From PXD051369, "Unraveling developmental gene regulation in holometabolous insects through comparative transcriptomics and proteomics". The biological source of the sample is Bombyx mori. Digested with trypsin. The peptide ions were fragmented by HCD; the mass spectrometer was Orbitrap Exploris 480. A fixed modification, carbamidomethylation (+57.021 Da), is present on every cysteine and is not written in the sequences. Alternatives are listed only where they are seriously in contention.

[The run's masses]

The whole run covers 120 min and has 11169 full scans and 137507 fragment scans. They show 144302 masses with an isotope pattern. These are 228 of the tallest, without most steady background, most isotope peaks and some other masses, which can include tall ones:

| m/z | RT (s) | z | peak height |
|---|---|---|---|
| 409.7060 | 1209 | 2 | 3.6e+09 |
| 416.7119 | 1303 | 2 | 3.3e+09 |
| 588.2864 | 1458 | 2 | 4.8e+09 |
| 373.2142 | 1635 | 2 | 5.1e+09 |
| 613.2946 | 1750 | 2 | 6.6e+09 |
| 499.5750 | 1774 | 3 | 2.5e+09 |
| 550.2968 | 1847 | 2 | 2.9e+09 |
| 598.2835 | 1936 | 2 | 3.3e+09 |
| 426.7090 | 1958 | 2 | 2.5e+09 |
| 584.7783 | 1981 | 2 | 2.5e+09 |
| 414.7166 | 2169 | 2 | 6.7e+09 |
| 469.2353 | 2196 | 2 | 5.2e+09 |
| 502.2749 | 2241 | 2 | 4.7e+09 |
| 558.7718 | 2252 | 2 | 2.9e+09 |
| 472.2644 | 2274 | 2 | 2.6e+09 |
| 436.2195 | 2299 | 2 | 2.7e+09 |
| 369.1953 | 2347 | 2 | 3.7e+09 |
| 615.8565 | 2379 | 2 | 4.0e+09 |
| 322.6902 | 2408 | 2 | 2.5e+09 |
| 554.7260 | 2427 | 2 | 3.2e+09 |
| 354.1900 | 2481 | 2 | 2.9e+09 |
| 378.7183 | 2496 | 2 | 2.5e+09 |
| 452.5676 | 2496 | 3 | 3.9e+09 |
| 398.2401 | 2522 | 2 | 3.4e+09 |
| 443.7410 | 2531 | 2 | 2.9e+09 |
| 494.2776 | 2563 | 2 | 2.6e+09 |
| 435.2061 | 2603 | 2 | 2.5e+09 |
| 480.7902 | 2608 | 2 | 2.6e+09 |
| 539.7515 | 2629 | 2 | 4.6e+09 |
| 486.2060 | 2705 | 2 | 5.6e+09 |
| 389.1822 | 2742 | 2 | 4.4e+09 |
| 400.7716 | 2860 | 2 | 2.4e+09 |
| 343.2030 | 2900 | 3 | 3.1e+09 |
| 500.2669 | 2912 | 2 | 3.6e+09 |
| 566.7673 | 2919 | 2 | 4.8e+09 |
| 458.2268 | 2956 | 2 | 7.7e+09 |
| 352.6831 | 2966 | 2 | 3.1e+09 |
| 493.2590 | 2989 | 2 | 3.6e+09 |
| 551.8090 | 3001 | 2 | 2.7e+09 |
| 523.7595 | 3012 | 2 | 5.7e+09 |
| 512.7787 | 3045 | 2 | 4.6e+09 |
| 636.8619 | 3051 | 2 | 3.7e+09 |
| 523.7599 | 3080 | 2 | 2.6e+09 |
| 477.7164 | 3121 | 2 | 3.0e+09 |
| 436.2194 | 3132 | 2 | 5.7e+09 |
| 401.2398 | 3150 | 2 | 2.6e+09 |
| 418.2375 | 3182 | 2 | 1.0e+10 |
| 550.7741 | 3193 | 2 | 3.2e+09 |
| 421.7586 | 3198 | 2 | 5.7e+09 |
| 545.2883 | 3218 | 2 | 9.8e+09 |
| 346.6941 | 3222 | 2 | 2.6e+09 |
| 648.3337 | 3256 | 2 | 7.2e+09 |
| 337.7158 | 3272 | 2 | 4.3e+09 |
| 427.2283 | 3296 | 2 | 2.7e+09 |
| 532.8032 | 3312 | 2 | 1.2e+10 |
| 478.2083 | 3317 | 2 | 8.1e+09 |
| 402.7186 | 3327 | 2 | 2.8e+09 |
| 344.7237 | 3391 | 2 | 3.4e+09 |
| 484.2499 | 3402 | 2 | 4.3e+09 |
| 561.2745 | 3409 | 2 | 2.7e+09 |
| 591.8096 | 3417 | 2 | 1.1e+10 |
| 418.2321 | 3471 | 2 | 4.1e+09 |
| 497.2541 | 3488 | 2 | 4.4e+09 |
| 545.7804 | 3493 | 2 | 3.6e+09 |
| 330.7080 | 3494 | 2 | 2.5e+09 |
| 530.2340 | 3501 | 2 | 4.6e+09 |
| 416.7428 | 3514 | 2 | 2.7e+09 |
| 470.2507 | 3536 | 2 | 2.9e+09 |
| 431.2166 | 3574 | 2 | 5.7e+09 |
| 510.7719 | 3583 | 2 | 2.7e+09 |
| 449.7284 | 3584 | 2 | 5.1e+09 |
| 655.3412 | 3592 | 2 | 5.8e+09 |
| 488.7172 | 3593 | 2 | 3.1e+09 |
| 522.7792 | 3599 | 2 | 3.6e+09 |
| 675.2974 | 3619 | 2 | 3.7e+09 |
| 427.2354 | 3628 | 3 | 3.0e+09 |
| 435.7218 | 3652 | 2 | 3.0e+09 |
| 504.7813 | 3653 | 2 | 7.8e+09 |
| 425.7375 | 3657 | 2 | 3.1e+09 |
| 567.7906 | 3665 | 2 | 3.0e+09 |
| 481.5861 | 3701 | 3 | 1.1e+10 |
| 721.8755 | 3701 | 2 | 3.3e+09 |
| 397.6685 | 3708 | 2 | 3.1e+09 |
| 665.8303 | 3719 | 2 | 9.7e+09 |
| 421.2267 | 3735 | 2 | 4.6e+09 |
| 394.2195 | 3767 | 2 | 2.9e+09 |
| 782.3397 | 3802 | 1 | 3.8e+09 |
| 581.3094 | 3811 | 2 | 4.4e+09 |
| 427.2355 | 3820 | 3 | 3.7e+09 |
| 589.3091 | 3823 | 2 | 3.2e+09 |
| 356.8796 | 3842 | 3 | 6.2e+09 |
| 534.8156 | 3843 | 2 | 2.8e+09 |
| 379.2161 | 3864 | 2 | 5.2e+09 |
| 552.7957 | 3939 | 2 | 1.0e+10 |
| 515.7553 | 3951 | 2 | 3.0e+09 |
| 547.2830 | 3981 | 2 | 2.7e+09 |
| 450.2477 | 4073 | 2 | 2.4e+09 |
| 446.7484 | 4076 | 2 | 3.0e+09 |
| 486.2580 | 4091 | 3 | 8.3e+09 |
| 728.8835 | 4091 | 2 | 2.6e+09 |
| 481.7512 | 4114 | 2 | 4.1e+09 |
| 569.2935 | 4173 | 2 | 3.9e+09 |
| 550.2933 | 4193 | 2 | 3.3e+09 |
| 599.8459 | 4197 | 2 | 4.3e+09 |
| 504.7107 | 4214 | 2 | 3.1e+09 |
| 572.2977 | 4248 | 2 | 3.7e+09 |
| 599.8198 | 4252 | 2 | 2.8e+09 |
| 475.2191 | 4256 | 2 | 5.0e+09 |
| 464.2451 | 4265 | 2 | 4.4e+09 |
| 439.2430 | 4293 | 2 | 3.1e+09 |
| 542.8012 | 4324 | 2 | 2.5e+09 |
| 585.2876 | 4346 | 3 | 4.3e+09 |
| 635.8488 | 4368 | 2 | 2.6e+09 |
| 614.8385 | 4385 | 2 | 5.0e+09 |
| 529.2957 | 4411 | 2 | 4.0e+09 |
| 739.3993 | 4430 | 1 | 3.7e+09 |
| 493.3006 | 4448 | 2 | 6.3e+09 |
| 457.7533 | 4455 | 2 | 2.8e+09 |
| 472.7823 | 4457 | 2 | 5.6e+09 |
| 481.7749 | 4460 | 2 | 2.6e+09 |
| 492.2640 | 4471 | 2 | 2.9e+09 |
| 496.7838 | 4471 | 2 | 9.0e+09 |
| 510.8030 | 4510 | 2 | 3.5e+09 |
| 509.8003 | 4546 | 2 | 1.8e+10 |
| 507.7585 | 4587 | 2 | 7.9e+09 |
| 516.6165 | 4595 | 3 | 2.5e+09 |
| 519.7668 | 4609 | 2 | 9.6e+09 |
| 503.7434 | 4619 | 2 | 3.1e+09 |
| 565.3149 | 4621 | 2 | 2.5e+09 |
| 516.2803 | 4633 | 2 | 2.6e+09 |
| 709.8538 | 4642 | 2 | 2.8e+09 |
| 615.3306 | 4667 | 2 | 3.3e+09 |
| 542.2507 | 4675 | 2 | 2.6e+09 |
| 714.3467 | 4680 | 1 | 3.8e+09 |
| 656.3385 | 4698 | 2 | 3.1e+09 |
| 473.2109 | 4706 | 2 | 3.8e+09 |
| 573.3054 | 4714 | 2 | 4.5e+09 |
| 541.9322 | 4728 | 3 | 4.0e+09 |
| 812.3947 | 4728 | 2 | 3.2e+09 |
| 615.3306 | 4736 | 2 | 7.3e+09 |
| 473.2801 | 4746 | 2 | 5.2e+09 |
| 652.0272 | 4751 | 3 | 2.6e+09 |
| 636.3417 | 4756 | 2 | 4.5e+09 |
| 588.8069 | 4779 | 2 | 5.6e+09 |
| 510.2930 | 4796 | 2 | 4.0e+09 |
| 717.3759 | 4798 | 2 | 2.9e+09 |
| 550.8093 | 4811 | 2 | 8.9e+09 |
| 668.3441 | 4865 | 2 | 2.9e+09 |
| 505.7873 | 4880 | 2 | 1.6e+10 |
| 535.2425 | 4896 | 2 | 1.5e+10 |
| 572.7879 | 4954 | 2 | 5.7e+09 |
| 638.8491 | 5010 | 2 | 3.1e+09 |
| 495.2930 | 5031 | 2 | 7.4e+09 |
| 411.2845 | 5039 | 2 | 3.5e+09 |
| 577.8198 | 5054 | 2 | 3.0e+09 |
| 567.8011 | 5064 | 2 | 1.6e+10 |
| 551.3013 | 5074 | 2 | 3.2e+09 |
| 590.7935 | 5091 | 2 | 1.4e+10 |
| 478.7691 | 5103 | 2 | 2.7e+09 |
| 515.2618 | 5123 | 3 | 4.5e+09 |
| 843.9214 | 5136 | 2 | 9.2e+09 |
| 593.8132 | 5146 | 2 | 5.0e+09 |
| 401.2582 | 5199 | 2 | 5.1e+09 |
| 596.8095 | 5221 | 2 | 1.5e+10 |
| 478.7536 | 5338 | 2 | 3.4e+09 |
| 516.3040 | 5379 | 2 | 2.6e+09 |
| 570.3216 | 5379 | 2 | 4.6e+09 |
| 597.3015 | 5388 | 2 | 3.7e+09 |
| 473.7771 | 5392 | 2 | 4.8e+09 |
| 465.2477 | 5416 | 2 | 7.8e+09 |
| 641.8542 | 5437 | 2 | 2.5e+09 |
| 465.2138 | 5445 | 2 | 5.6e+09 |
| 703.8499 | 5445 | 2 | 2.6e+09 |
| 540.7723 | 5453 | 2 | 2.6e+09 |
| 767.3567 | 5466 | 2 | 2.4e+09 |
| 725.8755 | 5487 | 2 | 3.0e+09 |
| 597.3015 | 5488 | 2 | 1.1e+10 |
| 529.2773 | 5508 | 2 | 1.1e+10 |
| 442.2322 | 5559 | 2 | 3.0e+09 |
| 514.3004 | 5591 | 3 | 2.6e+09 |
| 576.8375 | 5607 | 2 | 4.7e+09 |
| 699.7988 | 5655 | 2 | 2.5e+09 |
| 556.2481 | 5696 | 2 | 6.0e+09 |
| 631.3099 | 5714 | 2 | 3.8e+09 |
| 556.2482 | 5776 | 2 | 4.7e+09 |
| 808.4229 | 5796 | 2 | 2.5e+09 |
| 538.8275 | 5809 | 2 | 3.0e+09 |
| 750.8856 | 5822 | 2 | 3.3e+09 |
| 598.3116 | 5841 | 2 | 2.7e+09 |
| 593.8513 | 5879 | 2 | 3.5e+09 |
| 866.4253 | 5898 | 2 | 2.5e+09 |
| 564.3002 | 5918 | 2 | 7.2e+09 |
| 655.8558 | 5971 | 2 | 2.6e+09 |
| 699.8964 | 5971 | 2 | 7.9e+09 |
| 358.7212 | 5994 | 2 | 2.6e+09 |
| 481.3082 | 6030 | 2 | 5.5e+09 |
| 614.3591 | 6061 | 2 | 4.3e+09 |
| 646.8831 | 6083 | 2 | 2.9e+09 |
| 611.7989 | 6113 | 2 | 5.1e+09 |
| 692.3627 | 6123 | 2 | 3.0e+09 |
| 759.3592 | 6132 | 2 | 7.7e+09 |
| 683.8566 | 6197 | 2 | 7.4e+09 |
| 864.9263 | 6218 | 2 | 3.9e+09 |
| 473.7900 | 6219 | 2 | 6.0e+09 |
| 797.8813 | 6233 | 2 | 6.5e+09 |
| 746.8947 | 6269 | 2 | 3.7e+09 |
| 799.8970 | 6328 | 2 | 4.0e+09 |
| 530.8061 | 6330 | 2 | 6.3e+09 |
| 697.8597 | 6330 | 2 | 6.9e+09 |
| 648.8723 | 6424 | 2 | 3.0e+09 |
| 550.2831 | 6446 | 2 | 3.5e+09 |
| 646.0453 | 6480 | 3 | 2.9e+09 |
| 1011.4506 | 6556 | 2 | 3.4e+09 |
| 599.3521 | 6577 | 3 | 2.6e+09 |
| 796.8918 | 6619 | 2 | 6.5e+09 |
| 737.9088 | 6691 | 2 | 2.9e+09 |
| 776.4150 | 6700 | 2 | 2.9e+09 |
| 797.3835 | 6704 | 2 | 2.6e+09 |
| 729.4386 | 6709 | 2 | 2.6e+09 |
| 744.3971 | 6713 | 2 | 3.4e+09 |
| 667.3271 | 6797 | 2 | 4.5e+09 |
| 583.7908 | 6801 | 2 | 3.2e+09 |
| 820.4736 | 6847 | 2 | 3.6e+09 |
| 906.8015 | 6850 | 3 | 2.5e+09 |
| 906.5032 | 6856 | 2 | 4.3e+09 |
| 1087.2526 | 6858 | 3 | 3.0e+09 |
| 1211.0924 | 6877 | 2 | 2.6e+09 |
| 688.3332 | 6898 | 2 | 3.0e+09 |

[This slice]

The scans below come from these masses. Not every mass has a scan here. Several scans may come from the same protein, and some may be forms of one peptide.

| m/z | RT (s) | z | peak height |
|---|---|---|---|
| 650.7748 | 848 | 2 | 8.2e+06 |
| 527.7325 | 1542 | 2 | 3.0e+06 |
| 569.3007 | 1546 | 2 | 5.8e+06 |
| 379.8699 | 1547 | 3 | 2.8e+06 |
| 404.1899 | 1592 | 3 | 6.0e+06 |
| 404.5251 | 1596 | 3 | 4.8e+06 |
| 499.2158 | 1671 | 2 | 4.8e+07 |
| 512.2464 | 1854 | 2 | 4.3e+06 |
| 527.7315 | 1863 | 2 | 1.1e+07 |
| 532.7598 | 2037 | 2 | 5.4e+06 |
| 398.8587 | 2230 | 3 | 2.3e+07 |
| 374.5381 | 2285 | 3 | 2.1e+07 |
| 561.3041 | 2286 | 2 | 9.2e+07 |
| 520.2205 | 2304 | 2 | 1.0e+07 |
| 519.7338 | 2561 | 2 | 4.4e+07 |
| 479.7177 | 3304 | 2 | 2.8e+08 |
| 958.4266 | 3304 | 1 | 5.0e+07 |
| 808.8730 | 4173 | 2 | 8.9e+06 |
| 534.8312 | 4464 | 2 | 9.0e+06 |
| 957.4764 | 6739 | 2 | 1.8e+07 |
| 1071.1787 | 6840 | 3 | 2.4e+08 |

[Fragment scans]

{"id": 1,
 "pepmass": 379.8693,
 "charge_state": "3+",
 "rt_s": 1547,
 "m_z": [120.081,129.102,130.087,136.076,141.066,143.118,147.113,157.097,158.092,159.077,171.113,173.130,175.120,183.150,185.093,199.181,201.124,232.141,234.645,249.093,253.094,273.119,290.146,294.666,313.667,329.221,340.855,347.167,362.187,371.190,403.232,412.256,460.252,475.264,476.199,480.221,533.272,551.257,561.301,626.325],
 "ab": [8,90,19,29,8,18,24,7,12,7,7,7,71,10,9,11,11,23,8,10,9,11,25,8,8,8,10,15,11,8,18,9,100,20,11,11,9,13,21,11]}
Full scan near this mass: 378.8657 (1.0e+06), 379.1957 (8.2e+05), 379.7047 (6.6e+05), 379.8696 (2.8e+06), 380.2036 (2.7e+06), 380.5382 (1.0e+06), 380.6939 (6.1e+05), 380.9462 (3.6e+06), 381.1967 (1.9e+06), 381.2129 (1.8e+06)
Fragment assignments:
175.120 → y1+ +R
290.146 → y2+ +D
403.232 → y3+ +L
460.252 → y4+ +G
561.301 → y5+ +T
329.221 → b3+ +KVT
158.092 → y1-NH3+
273.119 → y2-NH3+
412.256 → b4-CH4SO+
Candidate: KVTM[Oxidation]TTGLDR - confident, 99%

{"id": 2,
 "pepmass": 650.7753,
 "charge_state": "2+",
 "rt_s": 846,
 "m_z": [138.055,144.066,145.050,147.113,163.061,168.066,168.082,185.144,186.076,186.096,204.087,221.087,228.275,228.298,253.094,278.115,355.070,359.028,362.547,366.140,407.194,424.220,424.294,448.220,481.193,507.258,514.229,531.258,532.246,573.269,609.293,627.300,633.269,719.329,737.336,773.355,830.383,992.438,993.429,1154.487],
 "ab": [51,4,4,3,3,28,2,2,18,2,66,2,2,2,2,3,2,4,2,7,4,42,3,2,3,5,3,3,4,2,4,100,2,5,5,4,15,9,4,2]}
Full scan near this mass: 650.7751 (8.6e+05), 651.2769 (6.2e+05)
Fragment assignments: no ion series assigned
Candidate: no peptide assigned

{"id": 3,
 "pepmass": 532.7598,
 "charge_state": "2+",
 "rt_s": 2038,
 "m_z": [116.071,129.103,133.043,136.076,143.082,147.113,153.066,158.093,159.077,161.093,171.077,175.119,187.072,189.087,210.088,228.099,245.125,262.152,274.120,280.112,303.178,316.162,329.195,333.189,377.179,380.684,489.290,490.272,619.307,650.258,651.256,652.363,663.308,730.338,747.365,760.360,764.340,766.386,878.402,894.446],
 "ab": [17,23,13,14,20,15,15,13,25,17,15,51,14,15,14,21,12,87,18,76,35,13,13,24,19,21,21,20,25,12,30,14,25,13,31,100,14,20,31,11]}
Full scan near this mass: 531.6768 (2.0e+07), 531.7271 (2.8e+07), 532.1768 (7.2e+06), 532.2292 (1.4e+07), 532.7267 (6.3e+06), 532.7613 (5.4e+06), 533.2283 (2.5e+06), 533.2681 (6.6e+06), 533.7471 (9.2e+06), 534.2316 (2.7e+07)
Fragment assignments:
175.119 → y1+ +R
766.386 → y7+
894.446 → y9+ +GA
171.077 → b2+ +[Acetyl]-AG
228.099 → b3+ +G
158.093 → y1-NH3+
153.066 → b2-H2O+
210.088 → b3-H2O+
143.082 → a2+
136.076 → imm. Y
Candidate: [Acetyl]-AGGANYGTGVR - doubtful, 35%

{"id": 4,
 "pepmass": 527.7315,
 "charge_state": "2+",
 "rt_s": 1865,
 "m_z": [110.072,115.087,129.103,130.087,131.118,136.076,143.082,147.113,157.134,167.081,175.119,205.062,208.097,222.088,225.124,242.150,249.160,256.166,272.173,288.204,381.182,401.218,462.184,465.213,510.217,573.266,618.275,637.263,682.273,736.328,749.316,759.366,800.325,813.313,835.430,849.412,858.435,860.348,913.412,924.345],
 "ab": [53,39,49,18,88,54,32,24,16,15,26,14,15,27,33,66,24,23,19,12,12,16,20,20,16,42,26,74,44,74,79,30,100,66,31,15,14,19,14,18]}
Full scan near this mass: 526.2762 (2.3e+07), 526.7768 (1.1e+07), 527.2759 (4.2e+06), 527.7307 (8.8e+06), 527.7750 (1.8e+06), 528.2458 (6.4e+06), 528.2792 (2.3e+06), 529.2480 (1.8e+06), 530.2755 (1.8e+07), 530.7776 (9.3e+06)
Fragment assignments:
147.113 → y1+ +K
381.182 → y3+ +M[Oxidation]S
682.273 → y6+ +GDE
813.313 → y7+ +M
242.150 → b2+ +LQ
129.103 → y1-H2O+
130.087 → y1-NH3+
618.275 → y6-CH4SO+
749.316 → y7-CH4SO+
924.345 → y8-NH3+
462.184 → y8-H2O++
225.124 → b2-NH3+
Candidate: LQMGDEM[Oxidation]SK - confident, 99%

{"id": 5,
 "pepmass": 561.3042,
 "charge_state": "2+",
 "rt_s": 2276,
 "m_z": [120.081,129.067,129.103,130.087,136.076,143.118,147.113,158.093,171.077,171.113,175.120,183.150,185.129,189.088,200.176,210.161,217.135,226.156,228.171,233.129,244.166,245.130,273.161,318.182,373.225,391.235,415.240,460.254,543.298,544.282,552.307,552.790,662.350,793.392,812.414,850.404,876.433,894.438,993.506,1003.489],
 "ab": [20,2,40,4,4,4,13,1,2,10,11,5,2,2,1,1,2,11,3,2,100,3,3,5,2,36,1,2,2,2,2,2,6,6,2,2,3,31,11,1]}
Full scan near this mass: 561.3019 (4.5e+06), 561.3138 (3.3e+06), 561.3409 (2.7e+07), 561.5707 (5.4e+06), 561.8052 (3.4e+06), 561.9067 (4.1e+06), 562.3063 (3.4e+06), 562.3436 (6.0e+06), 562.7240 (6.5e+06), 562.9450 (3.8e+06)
Fragment assignments:
175.120 → y1+ +R
793.392 → y7+
894.438 → y8+ +T
993.506 → y9+ +V
228.171 → b2+ +KV
662.350 → b6+
158.093 → y1-NH3+
876.433 → y8-H2O+
210.161 → b2-H2O+
543.298 → b5-H2O+
544.282 → b5-NH3+
200.176 → a2+
552.790 → p-NH3++
Candidate: KVTMTTGLDR - confident, 99%

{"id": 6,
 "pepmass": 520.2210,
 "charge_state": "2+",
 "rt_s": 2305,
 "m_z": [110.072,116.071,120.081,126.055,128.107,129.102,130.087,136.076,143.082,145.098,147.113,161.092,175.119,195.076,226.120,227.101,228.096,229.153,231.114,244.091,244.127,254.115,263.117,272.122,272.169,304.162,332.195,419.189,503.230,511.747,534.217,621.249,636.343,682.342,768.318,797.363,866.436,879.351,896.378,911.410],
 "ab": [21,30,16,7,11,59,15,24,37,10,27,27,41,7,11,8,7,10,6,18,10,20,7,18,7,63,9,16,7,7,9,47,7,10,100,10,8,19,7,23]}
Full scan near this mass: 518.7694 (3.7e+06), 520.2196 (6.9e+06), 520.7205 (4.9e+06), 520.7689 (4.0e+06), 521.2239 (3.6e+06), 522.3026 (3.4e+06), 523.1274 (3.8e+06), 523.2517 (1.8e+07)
Fragment assignments:
175.119 → y1+ +R
304.162 → y2+ +E
534.217 → y4+ +DD
768.318 → y6+ +FS
896.378 → y7+ +Q
272.122 → b2+ +[Acetyl]-TQ
419.189 → b3+ +F
621.249 → b5+ +SD
879.351 → y7-NH3+
254.115 → b2-H2O+
116.071 → a1+
244.127 → a2+
120.081 → imm. F
Candidate: [Acetyl]-TQFSDDER - fairly confident, 90%

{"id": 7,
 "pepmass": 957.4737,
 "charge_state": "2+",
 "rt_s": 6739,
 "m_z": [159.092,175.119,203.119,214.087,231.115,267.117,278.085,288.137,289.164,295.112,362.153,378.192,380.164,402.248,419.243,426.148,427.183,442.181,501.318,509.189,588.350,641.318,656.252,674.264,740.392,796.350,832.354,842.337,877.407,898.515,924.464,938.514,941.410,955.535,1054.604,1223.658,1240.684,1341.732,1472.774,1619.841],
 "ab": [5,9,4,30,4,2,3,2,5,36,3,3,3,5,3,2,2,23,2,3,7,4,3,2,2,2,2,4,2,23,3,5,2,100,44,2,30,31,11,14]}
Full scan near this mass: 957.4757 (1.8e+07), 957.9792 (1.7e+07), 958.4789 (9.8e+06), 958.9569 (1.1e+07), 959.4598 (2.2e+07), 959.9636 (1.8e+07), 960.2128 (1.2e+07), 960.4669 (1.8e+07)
Fragment assignments:
175.119 → y1+ +R
289.164 → y2+ +N
402.248 → y3+ +I
501.318 → y4+ +V
588.350 → y5+ +S
898.515 → y8+ +PNV
955.535 → y9+ +G
1054.604 → y10+ +V
1240.684 → y11+ +W
1341.732 → y12+ +T
1472.774 → y13+ +M
1619.841 → y14+ +F
295.112 → b2+ +FM[Oxidation]
442.181 → b3+ +F
674.264 → b5+ +MT
938.514 → y9-NH3+
1223.658 → y11-NH3+
231.115 → b2-CH4SO+
796.350 → b6-CH4SO+
842.337 → b6-H2O+
941.410 → b7-H2O+
267.117 → a2+
288.137 → int. TW
362.153 → int. FMT-H2O
380.164 → int. FMT
159.092 → imm. W
Candidate: FM[Oxidation]FMTWVGPNVSVINR - confident, 99%

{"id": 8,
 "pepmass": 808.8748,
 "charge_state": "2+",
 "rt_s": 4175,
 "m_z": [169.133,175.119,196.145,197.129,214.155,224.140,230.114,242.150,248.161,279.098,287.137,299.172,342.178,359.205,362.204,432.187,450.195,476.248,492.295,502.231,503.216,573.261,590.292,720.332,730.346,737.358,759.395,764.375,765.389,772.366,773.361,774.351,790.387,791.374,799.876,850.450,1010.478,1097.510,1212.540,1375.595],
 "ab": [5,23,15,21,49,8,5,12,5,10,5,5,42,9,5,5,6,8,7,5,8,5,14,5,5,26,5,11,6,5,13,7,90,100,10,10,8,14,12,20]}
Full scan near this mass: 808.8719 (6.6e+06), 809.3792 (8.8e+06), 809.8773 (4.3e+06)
Fragment assignments:
248.161 → y2+ +TK
362.204 → y3+ +N
476.248 → y4+ +N
590.292 → y5+ +N
737.358 → y6+ +F
850.450 → y7+ +I
1010.478 → y8+ +C
1097.510 → y9+ +S
1212.540 → y10+ +D
1375.595 → y11+ +Y
242.150 → b2+ +QI
573.261 → y5-NH3+
720.332 → y6-NH3+
224.140 → b2-H2O+
502.231 → b4-H2O+
503.216 → b4-NH3+
214.155 → a2+
799.876 → p-H2O++
Candidate: QIYDSCIFNNNTK - confident, 99%

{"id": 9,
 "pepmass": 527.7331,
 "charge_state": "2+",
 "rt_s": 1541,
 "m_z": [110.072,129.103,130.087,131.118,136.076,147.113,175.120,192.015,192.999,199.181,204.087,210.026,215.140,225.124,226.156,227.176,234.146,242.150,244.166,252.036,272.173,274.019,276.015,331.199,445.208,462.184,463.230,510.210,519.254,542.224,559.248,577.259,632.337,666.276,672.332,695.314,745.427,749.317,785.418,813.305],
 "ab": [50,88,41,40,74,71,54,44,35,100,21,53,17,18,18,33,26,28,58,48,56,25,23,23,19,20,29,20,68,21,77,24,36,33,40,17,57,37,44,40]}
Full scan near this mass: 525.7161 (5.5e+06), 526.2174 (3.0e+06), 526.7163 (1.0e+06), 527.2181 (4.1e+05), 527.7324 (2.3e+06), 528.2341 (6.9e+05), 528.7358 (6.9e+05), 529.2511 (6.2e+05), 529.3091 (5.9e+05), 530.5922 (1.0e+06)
Same precursor as scan 4, but 5 min earlier. A modification may sit on another residue here, which would move the fragments between the two sites. Recurring here: that scan's b2+, y1+ and y7+.
Fragment assignments:
147.113 → y1+ +K
234.146 → y2+ +S
666.276 → y6+
813.305 → y7+ +M[Oxidation]
242.150 → b2+ +LQ
129.103 → y1-H2O+
130.087 → y1-NH3+
749.317 → y7-CH4SO+
462.184 → y8-H2O++
225.124 → b2-NH3+
Candidate: LQM[Oxidation]GDEMSK - confident, 98%

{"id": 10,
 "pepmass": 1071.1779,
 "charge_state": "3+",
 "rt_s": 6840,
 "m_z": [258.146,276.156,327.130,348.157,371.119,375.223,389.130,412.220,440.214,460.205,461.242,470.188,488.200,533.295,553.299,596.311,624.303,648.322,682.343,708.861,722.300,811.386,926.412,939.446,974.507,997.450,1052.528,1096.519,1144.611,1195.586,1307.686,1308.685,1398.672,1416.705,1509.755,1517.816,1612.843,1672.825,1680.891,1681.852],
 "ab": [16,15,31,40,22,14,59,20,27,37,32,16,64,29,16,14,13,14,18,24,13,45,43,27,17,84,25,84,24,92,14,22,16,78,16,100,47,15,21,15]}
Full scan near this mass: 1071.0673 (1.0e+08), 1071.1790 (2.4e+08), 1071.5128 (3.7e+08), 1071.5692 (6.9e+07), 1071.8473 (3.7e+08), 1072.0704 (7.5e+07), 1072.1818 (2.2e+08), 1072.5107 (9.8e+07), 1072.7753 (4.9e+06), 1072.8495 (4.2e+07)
Fragment assignments: no ion series assigned
Candidate: unknown

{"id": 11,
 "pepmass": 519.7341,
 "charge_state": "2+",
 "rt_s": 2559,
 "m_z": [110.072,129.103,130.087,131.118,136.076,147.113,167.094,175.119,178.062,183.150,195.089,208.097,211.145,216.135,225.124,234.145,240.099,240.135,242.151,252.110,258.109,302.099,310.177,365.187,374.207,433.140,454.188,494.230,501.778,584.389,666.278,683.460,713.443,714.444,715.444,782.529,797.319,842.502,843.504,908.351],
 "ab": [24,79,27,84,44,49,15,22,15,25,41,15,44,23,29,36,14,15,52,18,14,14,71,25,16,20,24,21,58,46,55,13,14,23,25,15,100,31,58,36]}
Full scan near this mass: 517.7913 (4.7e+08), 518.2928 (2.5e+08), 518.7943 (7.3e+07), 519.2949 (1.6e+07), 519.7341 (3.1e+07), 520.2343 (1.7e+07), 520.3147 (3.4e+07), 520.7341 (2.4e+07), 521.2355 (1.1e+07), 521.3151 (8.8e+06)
Relative to scan 4, the neutral mass is about 15.99 Da lighter. The peaks in common include scan 4's b2+ and y1+. Shifted by that mass: that scan's y3+ to 365.187, y6+ to 666.278, y7+ to 797.319.
Fragment assignments:
147.113 → y1+ +K
234.145 → y2+ +S
365.187 → y3+ +M
494.230 → y4+ +E
666.278 → y6+ +GD
797.319 → y7+ +M
242.151 → b2+ +LQ
129.103 → y1-H2O+
130.087 → y1-NH3+
216.135 → y2-H2O+
908.351 → y8-NH3+
454.188 → y8-H2O++
225.124 → b2-NH3+
302.099 → int. GDE
433.140 → int. MGDE
Candidate: LQMGDEMSK - confident, 99%

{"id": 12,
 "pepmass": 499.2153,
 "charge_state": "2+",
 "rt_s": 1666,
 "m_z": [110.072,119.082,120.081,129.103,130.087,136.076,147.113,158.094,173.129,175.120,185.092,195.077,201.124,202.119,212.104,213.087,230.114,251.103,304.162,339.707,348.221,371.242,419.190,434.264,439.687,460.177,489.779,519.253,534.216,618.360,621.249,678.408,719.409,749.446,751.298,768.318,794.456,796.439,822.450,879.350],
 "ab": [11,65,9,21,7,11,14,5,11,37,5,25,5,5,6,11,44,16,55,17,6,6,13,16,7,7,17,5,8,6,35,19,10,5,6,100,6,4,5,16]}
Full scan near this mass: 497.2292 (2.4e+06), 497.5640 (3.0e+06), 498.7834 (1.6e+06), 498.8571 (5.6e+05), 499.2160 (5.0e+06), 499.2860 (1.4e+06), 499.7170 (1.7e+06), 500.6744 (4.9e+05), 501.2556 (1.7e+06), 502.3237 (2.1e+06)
Compared with scan 6, the neutral mass is about 42.01 Da lighter. Recurring here: that scan's y1+, y2+, y4+ and y6+. Moved by the same mass: that scan's b2+ to 230.114.
Fragment assignments:
175.120 → y1+ +R
304.162 → y2+ +E
419.190 → y3+ +D
534.216 → y4+ +D
621.249 → y5+ +S
768.318 → y6+ +F
230.114 → b2+ +TQ
158.094 → y1-NH3+
751.298 → y6-NH3+
879.350 → y7-NH3+
439.687 → y7-H2O++
212.104 → b2-H2O+
213.087 → b2-NH3+
202.119 → a2+
120.081 → imm. F
Candidate: TQFSDDER - confident, 99%

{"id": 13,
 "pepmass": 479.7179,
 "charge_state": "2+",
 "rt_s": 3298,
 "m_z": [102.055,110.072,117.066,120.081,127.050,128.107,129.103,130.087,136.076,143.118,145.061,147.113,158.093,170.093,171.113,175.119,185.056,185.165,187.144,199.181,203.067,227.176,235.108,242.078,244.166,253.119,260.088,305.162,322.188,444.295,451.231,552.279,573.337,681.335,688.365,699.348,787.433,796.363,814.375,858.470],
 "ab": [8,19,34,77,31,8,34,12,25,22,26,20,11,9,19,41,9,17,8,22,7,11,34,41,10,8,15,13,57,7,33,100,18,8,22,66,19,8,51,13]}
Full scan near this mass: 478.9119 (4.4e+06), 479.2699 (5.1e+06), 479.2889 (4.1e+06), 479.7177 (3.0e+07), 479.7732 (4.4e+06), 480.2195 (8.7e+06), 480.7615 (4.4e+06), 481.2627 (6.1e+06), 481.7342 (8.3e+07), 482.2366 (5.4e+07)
Fragment assignments:
175.119 → y1+ +R
322.188 → y2+ +F
451.231 → y3+ +E
552.279 → y4+ +T
699.348 → y5+ +F
814.375 → y6+ +D
145.061 → b2+ +GS
260.088 → b3+ +D
158.093 → y1-NH3+
305.162 → y2-NH3+
681.335 → y5-H2O+
796.363 → y6-H2O+
127.050 → b2-H2O+
242.078 → b3-H2O+
117.066 → a2+
185.056 → int. SD-H2O
203.067 → int. SD
102.055 → imm. E
120.081 → imm. F
Candidate: GSDFTEFR - confident, 99%

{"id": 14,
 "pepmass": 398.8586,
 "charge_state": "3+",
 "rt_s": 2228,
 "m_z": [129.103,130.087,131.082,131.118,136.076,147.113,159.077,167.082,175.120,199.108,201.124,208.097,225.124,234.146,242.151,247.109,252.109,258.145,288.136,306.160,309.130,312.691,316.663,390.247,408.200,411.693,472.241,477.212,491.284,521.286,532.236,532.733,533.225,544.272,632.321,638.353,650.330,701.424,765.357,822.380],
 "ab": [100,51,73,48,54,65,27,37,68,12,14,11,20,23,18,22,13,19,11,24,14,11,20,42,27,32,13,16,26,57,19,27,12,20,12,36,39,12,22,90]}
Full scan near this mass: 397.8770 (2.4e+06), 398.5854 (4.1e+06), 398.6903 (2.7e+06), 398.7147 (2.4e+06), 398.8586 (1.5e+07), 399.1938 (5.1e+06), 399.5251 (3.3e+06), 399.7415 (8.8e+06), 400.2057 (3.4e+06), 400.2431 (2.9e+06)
Compared with scan 11, this peptide measures about 156.10 Da heavier. The peaks in common include scan 11's b2+. Moved by the same mass: that scan's y2+ to 390.247 (y3+ here), y3+ to 521.286 (y4+ here), y4+ to 650.330 (y5+ here), y6+ to 822.380 (y7+ here).
Fragment assignments:
175.120 → y1+ +R
390.247 → y3+ +SK
521.286 → y4+ +M
650.330 → y5+ +E
765.357 → y6+ +D
822.380 → y7+ +G
411.693 → y7++
477.212 → y8++ +M
242.151 → b2+ +LQ
632.321 → y5-H2O+
316.663 → y5-H2O++
532.236 → y9-H2O++
532.733 → y9-NH3++
225.124 → b2-NH3+
Candidate: LQMGDEMSKR - confident, 99%

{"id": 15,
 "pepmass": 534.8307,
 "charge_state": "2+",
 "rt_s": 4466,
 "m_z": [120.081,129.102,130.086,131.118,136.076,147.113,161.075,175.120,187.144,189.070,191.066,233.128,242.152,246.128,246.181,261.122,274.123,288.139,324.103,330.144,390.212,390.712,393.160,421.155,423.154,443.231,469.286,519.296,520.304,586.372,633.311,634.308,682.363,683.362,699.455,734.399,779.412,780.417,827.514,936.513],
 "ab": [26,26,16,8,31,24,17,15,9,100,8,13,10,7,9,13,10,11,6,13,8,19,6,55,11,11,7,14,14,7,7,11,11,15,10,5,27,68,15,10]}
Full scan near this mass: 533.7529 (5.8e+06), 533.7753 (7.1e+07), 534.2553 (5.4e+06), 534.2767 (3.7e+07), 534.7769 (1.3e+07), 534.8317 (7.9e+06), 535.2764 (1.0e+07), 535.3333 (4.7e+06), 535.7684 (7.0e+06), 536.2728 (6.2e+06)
Fragment assignments:
175.120 → y1+ +R
586.372 → y5+
699.455 → y6+ +L
827.514 → y7+ +Q
242.152 → b2+ +IQ
Candidate: IQQLQLLGR - fairly confident, 90%
Likely also present: MGVPYCIVK/2 at m/z 533.78, with y1+ 147.113, b2+ 189.070, y2+ 246.181, b3+ 288.139, y4+ 519.296, y5+ 682.363, y6+ 779.412

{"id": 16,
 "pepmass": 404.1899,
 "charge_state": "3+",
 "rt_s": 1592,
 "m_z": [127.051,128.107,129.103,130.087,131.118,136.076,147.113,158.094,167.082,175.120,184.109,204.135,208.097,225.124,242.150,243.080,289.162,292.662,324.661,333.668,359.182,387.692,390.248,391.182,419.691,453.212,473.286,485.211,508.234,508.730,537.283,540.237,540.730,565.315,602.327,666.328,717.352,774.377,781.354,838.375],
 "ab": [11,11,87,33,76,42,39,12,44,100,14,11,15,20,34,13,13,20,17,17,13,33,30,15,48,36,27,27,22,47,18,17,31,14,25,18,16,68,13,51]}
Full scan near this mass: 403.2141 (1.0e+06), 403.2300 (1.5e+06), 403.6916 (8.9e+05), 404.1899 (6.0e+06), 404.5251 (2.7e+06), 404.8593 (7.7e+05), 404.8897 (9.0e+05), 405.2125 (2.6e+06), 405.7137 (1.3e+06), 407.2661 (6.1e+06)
Compared with scan 14, the neutral mass is about 15.99 Da heavier. Recurring here: that scan's b2+, y1+ and y3+. Shifted by that mass, divided by the ion's charge: that scan's y4+ to 537.283, y5+ to 666.328, y6+ to 781.354, y7+ to 838.375, y7++ to 419.691.
Fragment assignments:
175.120 → y1+ +R
390.248 → y3+ +SK
537.283 → y4+ +M[Oxidation]
666.328 → y5+ +E
333.668 → y5++
781.354 → y6+ +D
391.182 → y6++
838.375 → y7+ +G
419.691 → y7++
485.211 → y8++ +M
242.150 → b2+ +LQ
158.094 → y1-NH3+
473.286 → y4-CH4SO+
602.327 → y5-CH4SO+
324.661 → y5-H2O++
717.352 → y6-CH4SO+
359.182 → y6-CH4SO++
774.377 → y7-CH4SO+
387.692 → y7-CH4SO++
453.212 → y8-CH4SO++
540.237 → y9-H2O++
540.730 → y9-NH3++
225.124 → b2-NH3+
Candidate: LQMGDEM[Oxidation]SKR - confident, 99%

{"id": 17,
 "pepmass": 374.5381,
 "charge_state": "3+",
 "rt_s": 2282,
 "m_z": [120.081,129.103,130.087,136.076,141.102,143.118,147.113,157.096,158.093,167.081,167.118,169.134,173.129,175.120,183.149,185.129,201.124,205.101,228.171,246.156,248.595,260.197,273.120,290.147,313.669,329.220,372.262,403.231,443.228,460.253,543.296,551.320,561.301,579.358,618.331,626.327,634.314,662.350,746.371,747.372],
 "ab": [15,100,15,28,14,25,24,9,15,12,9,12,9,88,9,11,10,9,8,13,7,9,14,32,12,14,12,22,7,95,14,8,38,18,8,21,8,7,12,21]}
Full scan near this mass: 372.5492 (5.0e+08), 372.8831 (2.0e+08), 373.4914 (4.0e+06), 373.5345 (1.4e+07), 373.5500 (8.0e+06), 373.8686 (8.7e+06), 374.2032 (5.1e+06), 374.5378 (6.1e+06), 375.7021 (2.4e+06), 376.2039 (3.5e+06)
The same neutral mass as scan 5, in a different charge state and at about the same time. Shared peaks include scan 5's b2+, b6+ and y1+.
Fragment assignments:
175.120 → y1+ +R
290.147 → y2+ +D
403.231 → y3+ +L
228.171 → b2+ +KV
329.220 → b3+ +T
460.253 → b4+ +M
561.301 → b5+ +T
662.350 → b6+ +T
158.093 → y1-NH3+
273.120 → y2-NH3+
443.228 → b4-NH3+
543.296 → b5-H2O+
173.129 → int. VT-CO
201.124 → int. VT
Candidate: KVTMTTGLDR - confident, 99%

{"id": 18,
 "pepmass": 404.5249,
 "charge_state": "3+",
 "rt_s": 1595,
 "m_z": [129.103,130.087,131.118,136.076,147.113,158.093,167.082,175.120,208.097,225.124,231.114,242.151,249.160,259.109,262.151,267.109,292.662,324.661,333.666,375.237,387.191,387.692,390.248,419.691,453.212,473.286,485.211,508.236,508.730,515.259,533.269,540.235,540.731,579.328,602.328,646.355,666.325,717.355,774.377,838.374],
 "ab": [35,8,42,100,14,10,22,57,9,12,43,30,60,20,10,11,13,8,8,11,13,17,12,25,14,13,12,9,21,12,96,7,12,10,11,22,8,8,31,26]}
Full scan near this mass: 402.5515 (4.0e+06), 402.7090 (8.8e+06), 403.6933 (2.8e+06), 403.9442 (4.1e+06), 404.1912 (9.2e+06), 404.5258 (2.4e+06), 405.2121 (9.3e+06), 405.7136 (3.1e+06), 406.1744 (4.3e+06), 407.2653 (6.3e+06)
Fragment assignments:
175.120 → y1+ +R
390.248 → y3+ +SK
666.325 → y5+ +EM[Oxidation]
333.666 → y5++
838.374 → y7+ +GD
419.691 → y7++
485.211 → y8++ +M
242.151 → b2+ +LQ
158.093 → y1-NH3+
473.286 → y4-CH4SO+
602.328 → y5-CH4SO+
324.661 → y5-H2O++
717.355 → y6-CH4SO+
774.377 → y7-CH4SO+
387.692 → y7-CH4SO++
453.212 → y8-CH4SO++
540.235 → y9-H2O++
540.731 → y9-NH3++
225.124 → b2-NH3+
Candidate: LQMGDEM[Oxidation]SKR selected as M+1 - confident, 99%

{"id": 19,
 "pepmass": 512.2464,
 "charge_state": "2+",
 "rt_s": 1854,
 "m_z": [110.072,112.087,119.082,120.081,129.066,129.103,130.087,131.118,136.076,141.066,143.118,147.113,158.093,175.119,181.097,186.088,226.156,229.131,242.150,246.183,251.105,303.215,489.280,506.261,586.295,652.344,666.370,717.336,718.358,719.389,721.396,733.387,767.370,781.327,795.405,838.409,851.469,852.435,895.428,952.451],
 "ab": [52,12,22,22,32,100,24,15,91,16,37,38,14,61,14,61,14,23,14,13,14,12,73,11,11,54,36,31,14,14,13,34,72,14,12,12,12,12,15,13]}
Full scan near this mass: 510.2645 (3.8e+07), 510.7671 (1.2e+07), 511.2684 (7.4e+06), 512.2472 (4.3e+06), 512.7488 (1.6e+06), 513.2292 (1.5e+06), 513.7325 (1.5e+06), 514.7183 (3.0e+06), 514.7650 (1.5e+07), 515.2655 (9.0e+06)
Fragment assignments:
175.119 → y1+ +R
489.280 → y5+
652.344 → y6+ +Y
767.370 → y7+ +N[Deamidated]
838.409 → y8+ +A
895.428 → y9+ +G
952.451 → y10+ +G
129.066 → b2+ +AG
186.088 → b3+ +G
158.093 → a3+
112.087 → imm. R-NH3
136.076 → imm. Y
Candidate: AGGAN[Deamidated]YGTGVR - confident, 99%

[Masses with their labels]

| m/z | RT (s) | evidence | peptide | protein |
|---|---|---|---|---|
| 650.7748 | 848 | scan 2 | no label | - |
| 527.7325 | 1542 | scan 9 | LQM[Oxidation]GDEMSK | Coactosin-like protein (A0A8R2M3N9) |
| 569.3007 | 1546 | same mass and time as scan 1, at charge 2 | KVTM[Oxidation]TTGLDR | Coactosin-like protein (A0A8R2M3N9) |
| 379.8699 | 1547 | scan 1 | KVTM[Oxidation]TTGLDR | Coactosin-like protein (A0A8R2M3N9) |
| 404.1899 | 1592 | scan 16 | LQMGDEM[Oxidation]SKR | Coactosin-like protein (A0A8R2M3N9) |
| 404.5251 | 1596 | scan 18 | LQMGDEM[Oxidation]SKR selected as M+1 | Coactosin-like protein (A0A8R2M3N9) |
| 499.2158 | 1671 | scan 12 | TQFSDDER | Coactosin-like protein (A0A8R2M3N9) |
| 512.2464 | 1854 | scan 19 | AGGAN[Deamidated]YGTGVR | Coactosin-like protein (A0A8R2M3N9) |
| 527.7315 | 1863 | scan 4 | LQMGDEM[Oxidation]SK | Coactosin-like protein (A0A8R2M3N9) |
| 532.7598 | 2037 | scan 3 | [Acetyl]-AGGANYGTGVR (only a guess) | Coactosin-like protein (A0A8R2M3N9), if the peptide is right |
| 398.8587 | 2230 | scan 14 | LQMGDEMSKR | Coactosin-like protein (A0A8R2M3N9) |
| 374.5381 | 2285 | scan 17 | KVTMTTGLDR | Coactosin-like protein (A0A8R2M3N9) |
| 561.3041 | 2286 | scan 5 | KVTMTTGLDR | Coactosin-like protein (A0A8R2M3N9) |
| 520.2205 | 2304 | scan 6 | [Acetyl]-TQFSDDER | Coactosin-like protein (A0A8R2M3N9) |
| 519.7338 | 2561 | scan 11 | LQMGDEMSK | Coactosin-like protein (A0A8R2M3N9) |
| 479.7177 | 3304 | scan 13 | GSDFTEFR | Coactosin-like protein (A0A8R2M3N9) |
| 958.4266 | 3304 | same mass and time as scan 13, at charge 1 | GSDFTEFR | Coactosin-like protein (A0A8R2M3N9) |
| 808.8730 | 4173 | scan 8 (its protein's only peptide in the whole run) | QIYDSCIFNNNTK | Zinc transporter ZIP13 homolog (A0A8R1WHQ2) (rests on one peptide) |
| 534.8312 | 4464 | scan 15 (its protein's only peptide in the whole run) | IQQLQLLGR | PDZ domain-containing protein (A0A8R2M6V3) (rests on one peptide) |
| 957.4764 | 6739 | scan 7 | FM[Oxidation]FMTWVGPNVSVINR | Coactosin-like protein (A0A8R2M3N9) |
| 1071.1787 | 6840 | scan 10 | no label | - |

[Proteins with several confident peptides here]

- Scans 1, 4, 5, 6, 7, 9, 11, 12, 13, 14, 16, 17, 18 and 19: 7 peptides of Coactosin-like protein (A0A8R2M3N9). These scans cover residues 111-120, 155-170, 177-186, 189-204 and 245-255 of its 257 residues. Scan 3 may belong here too.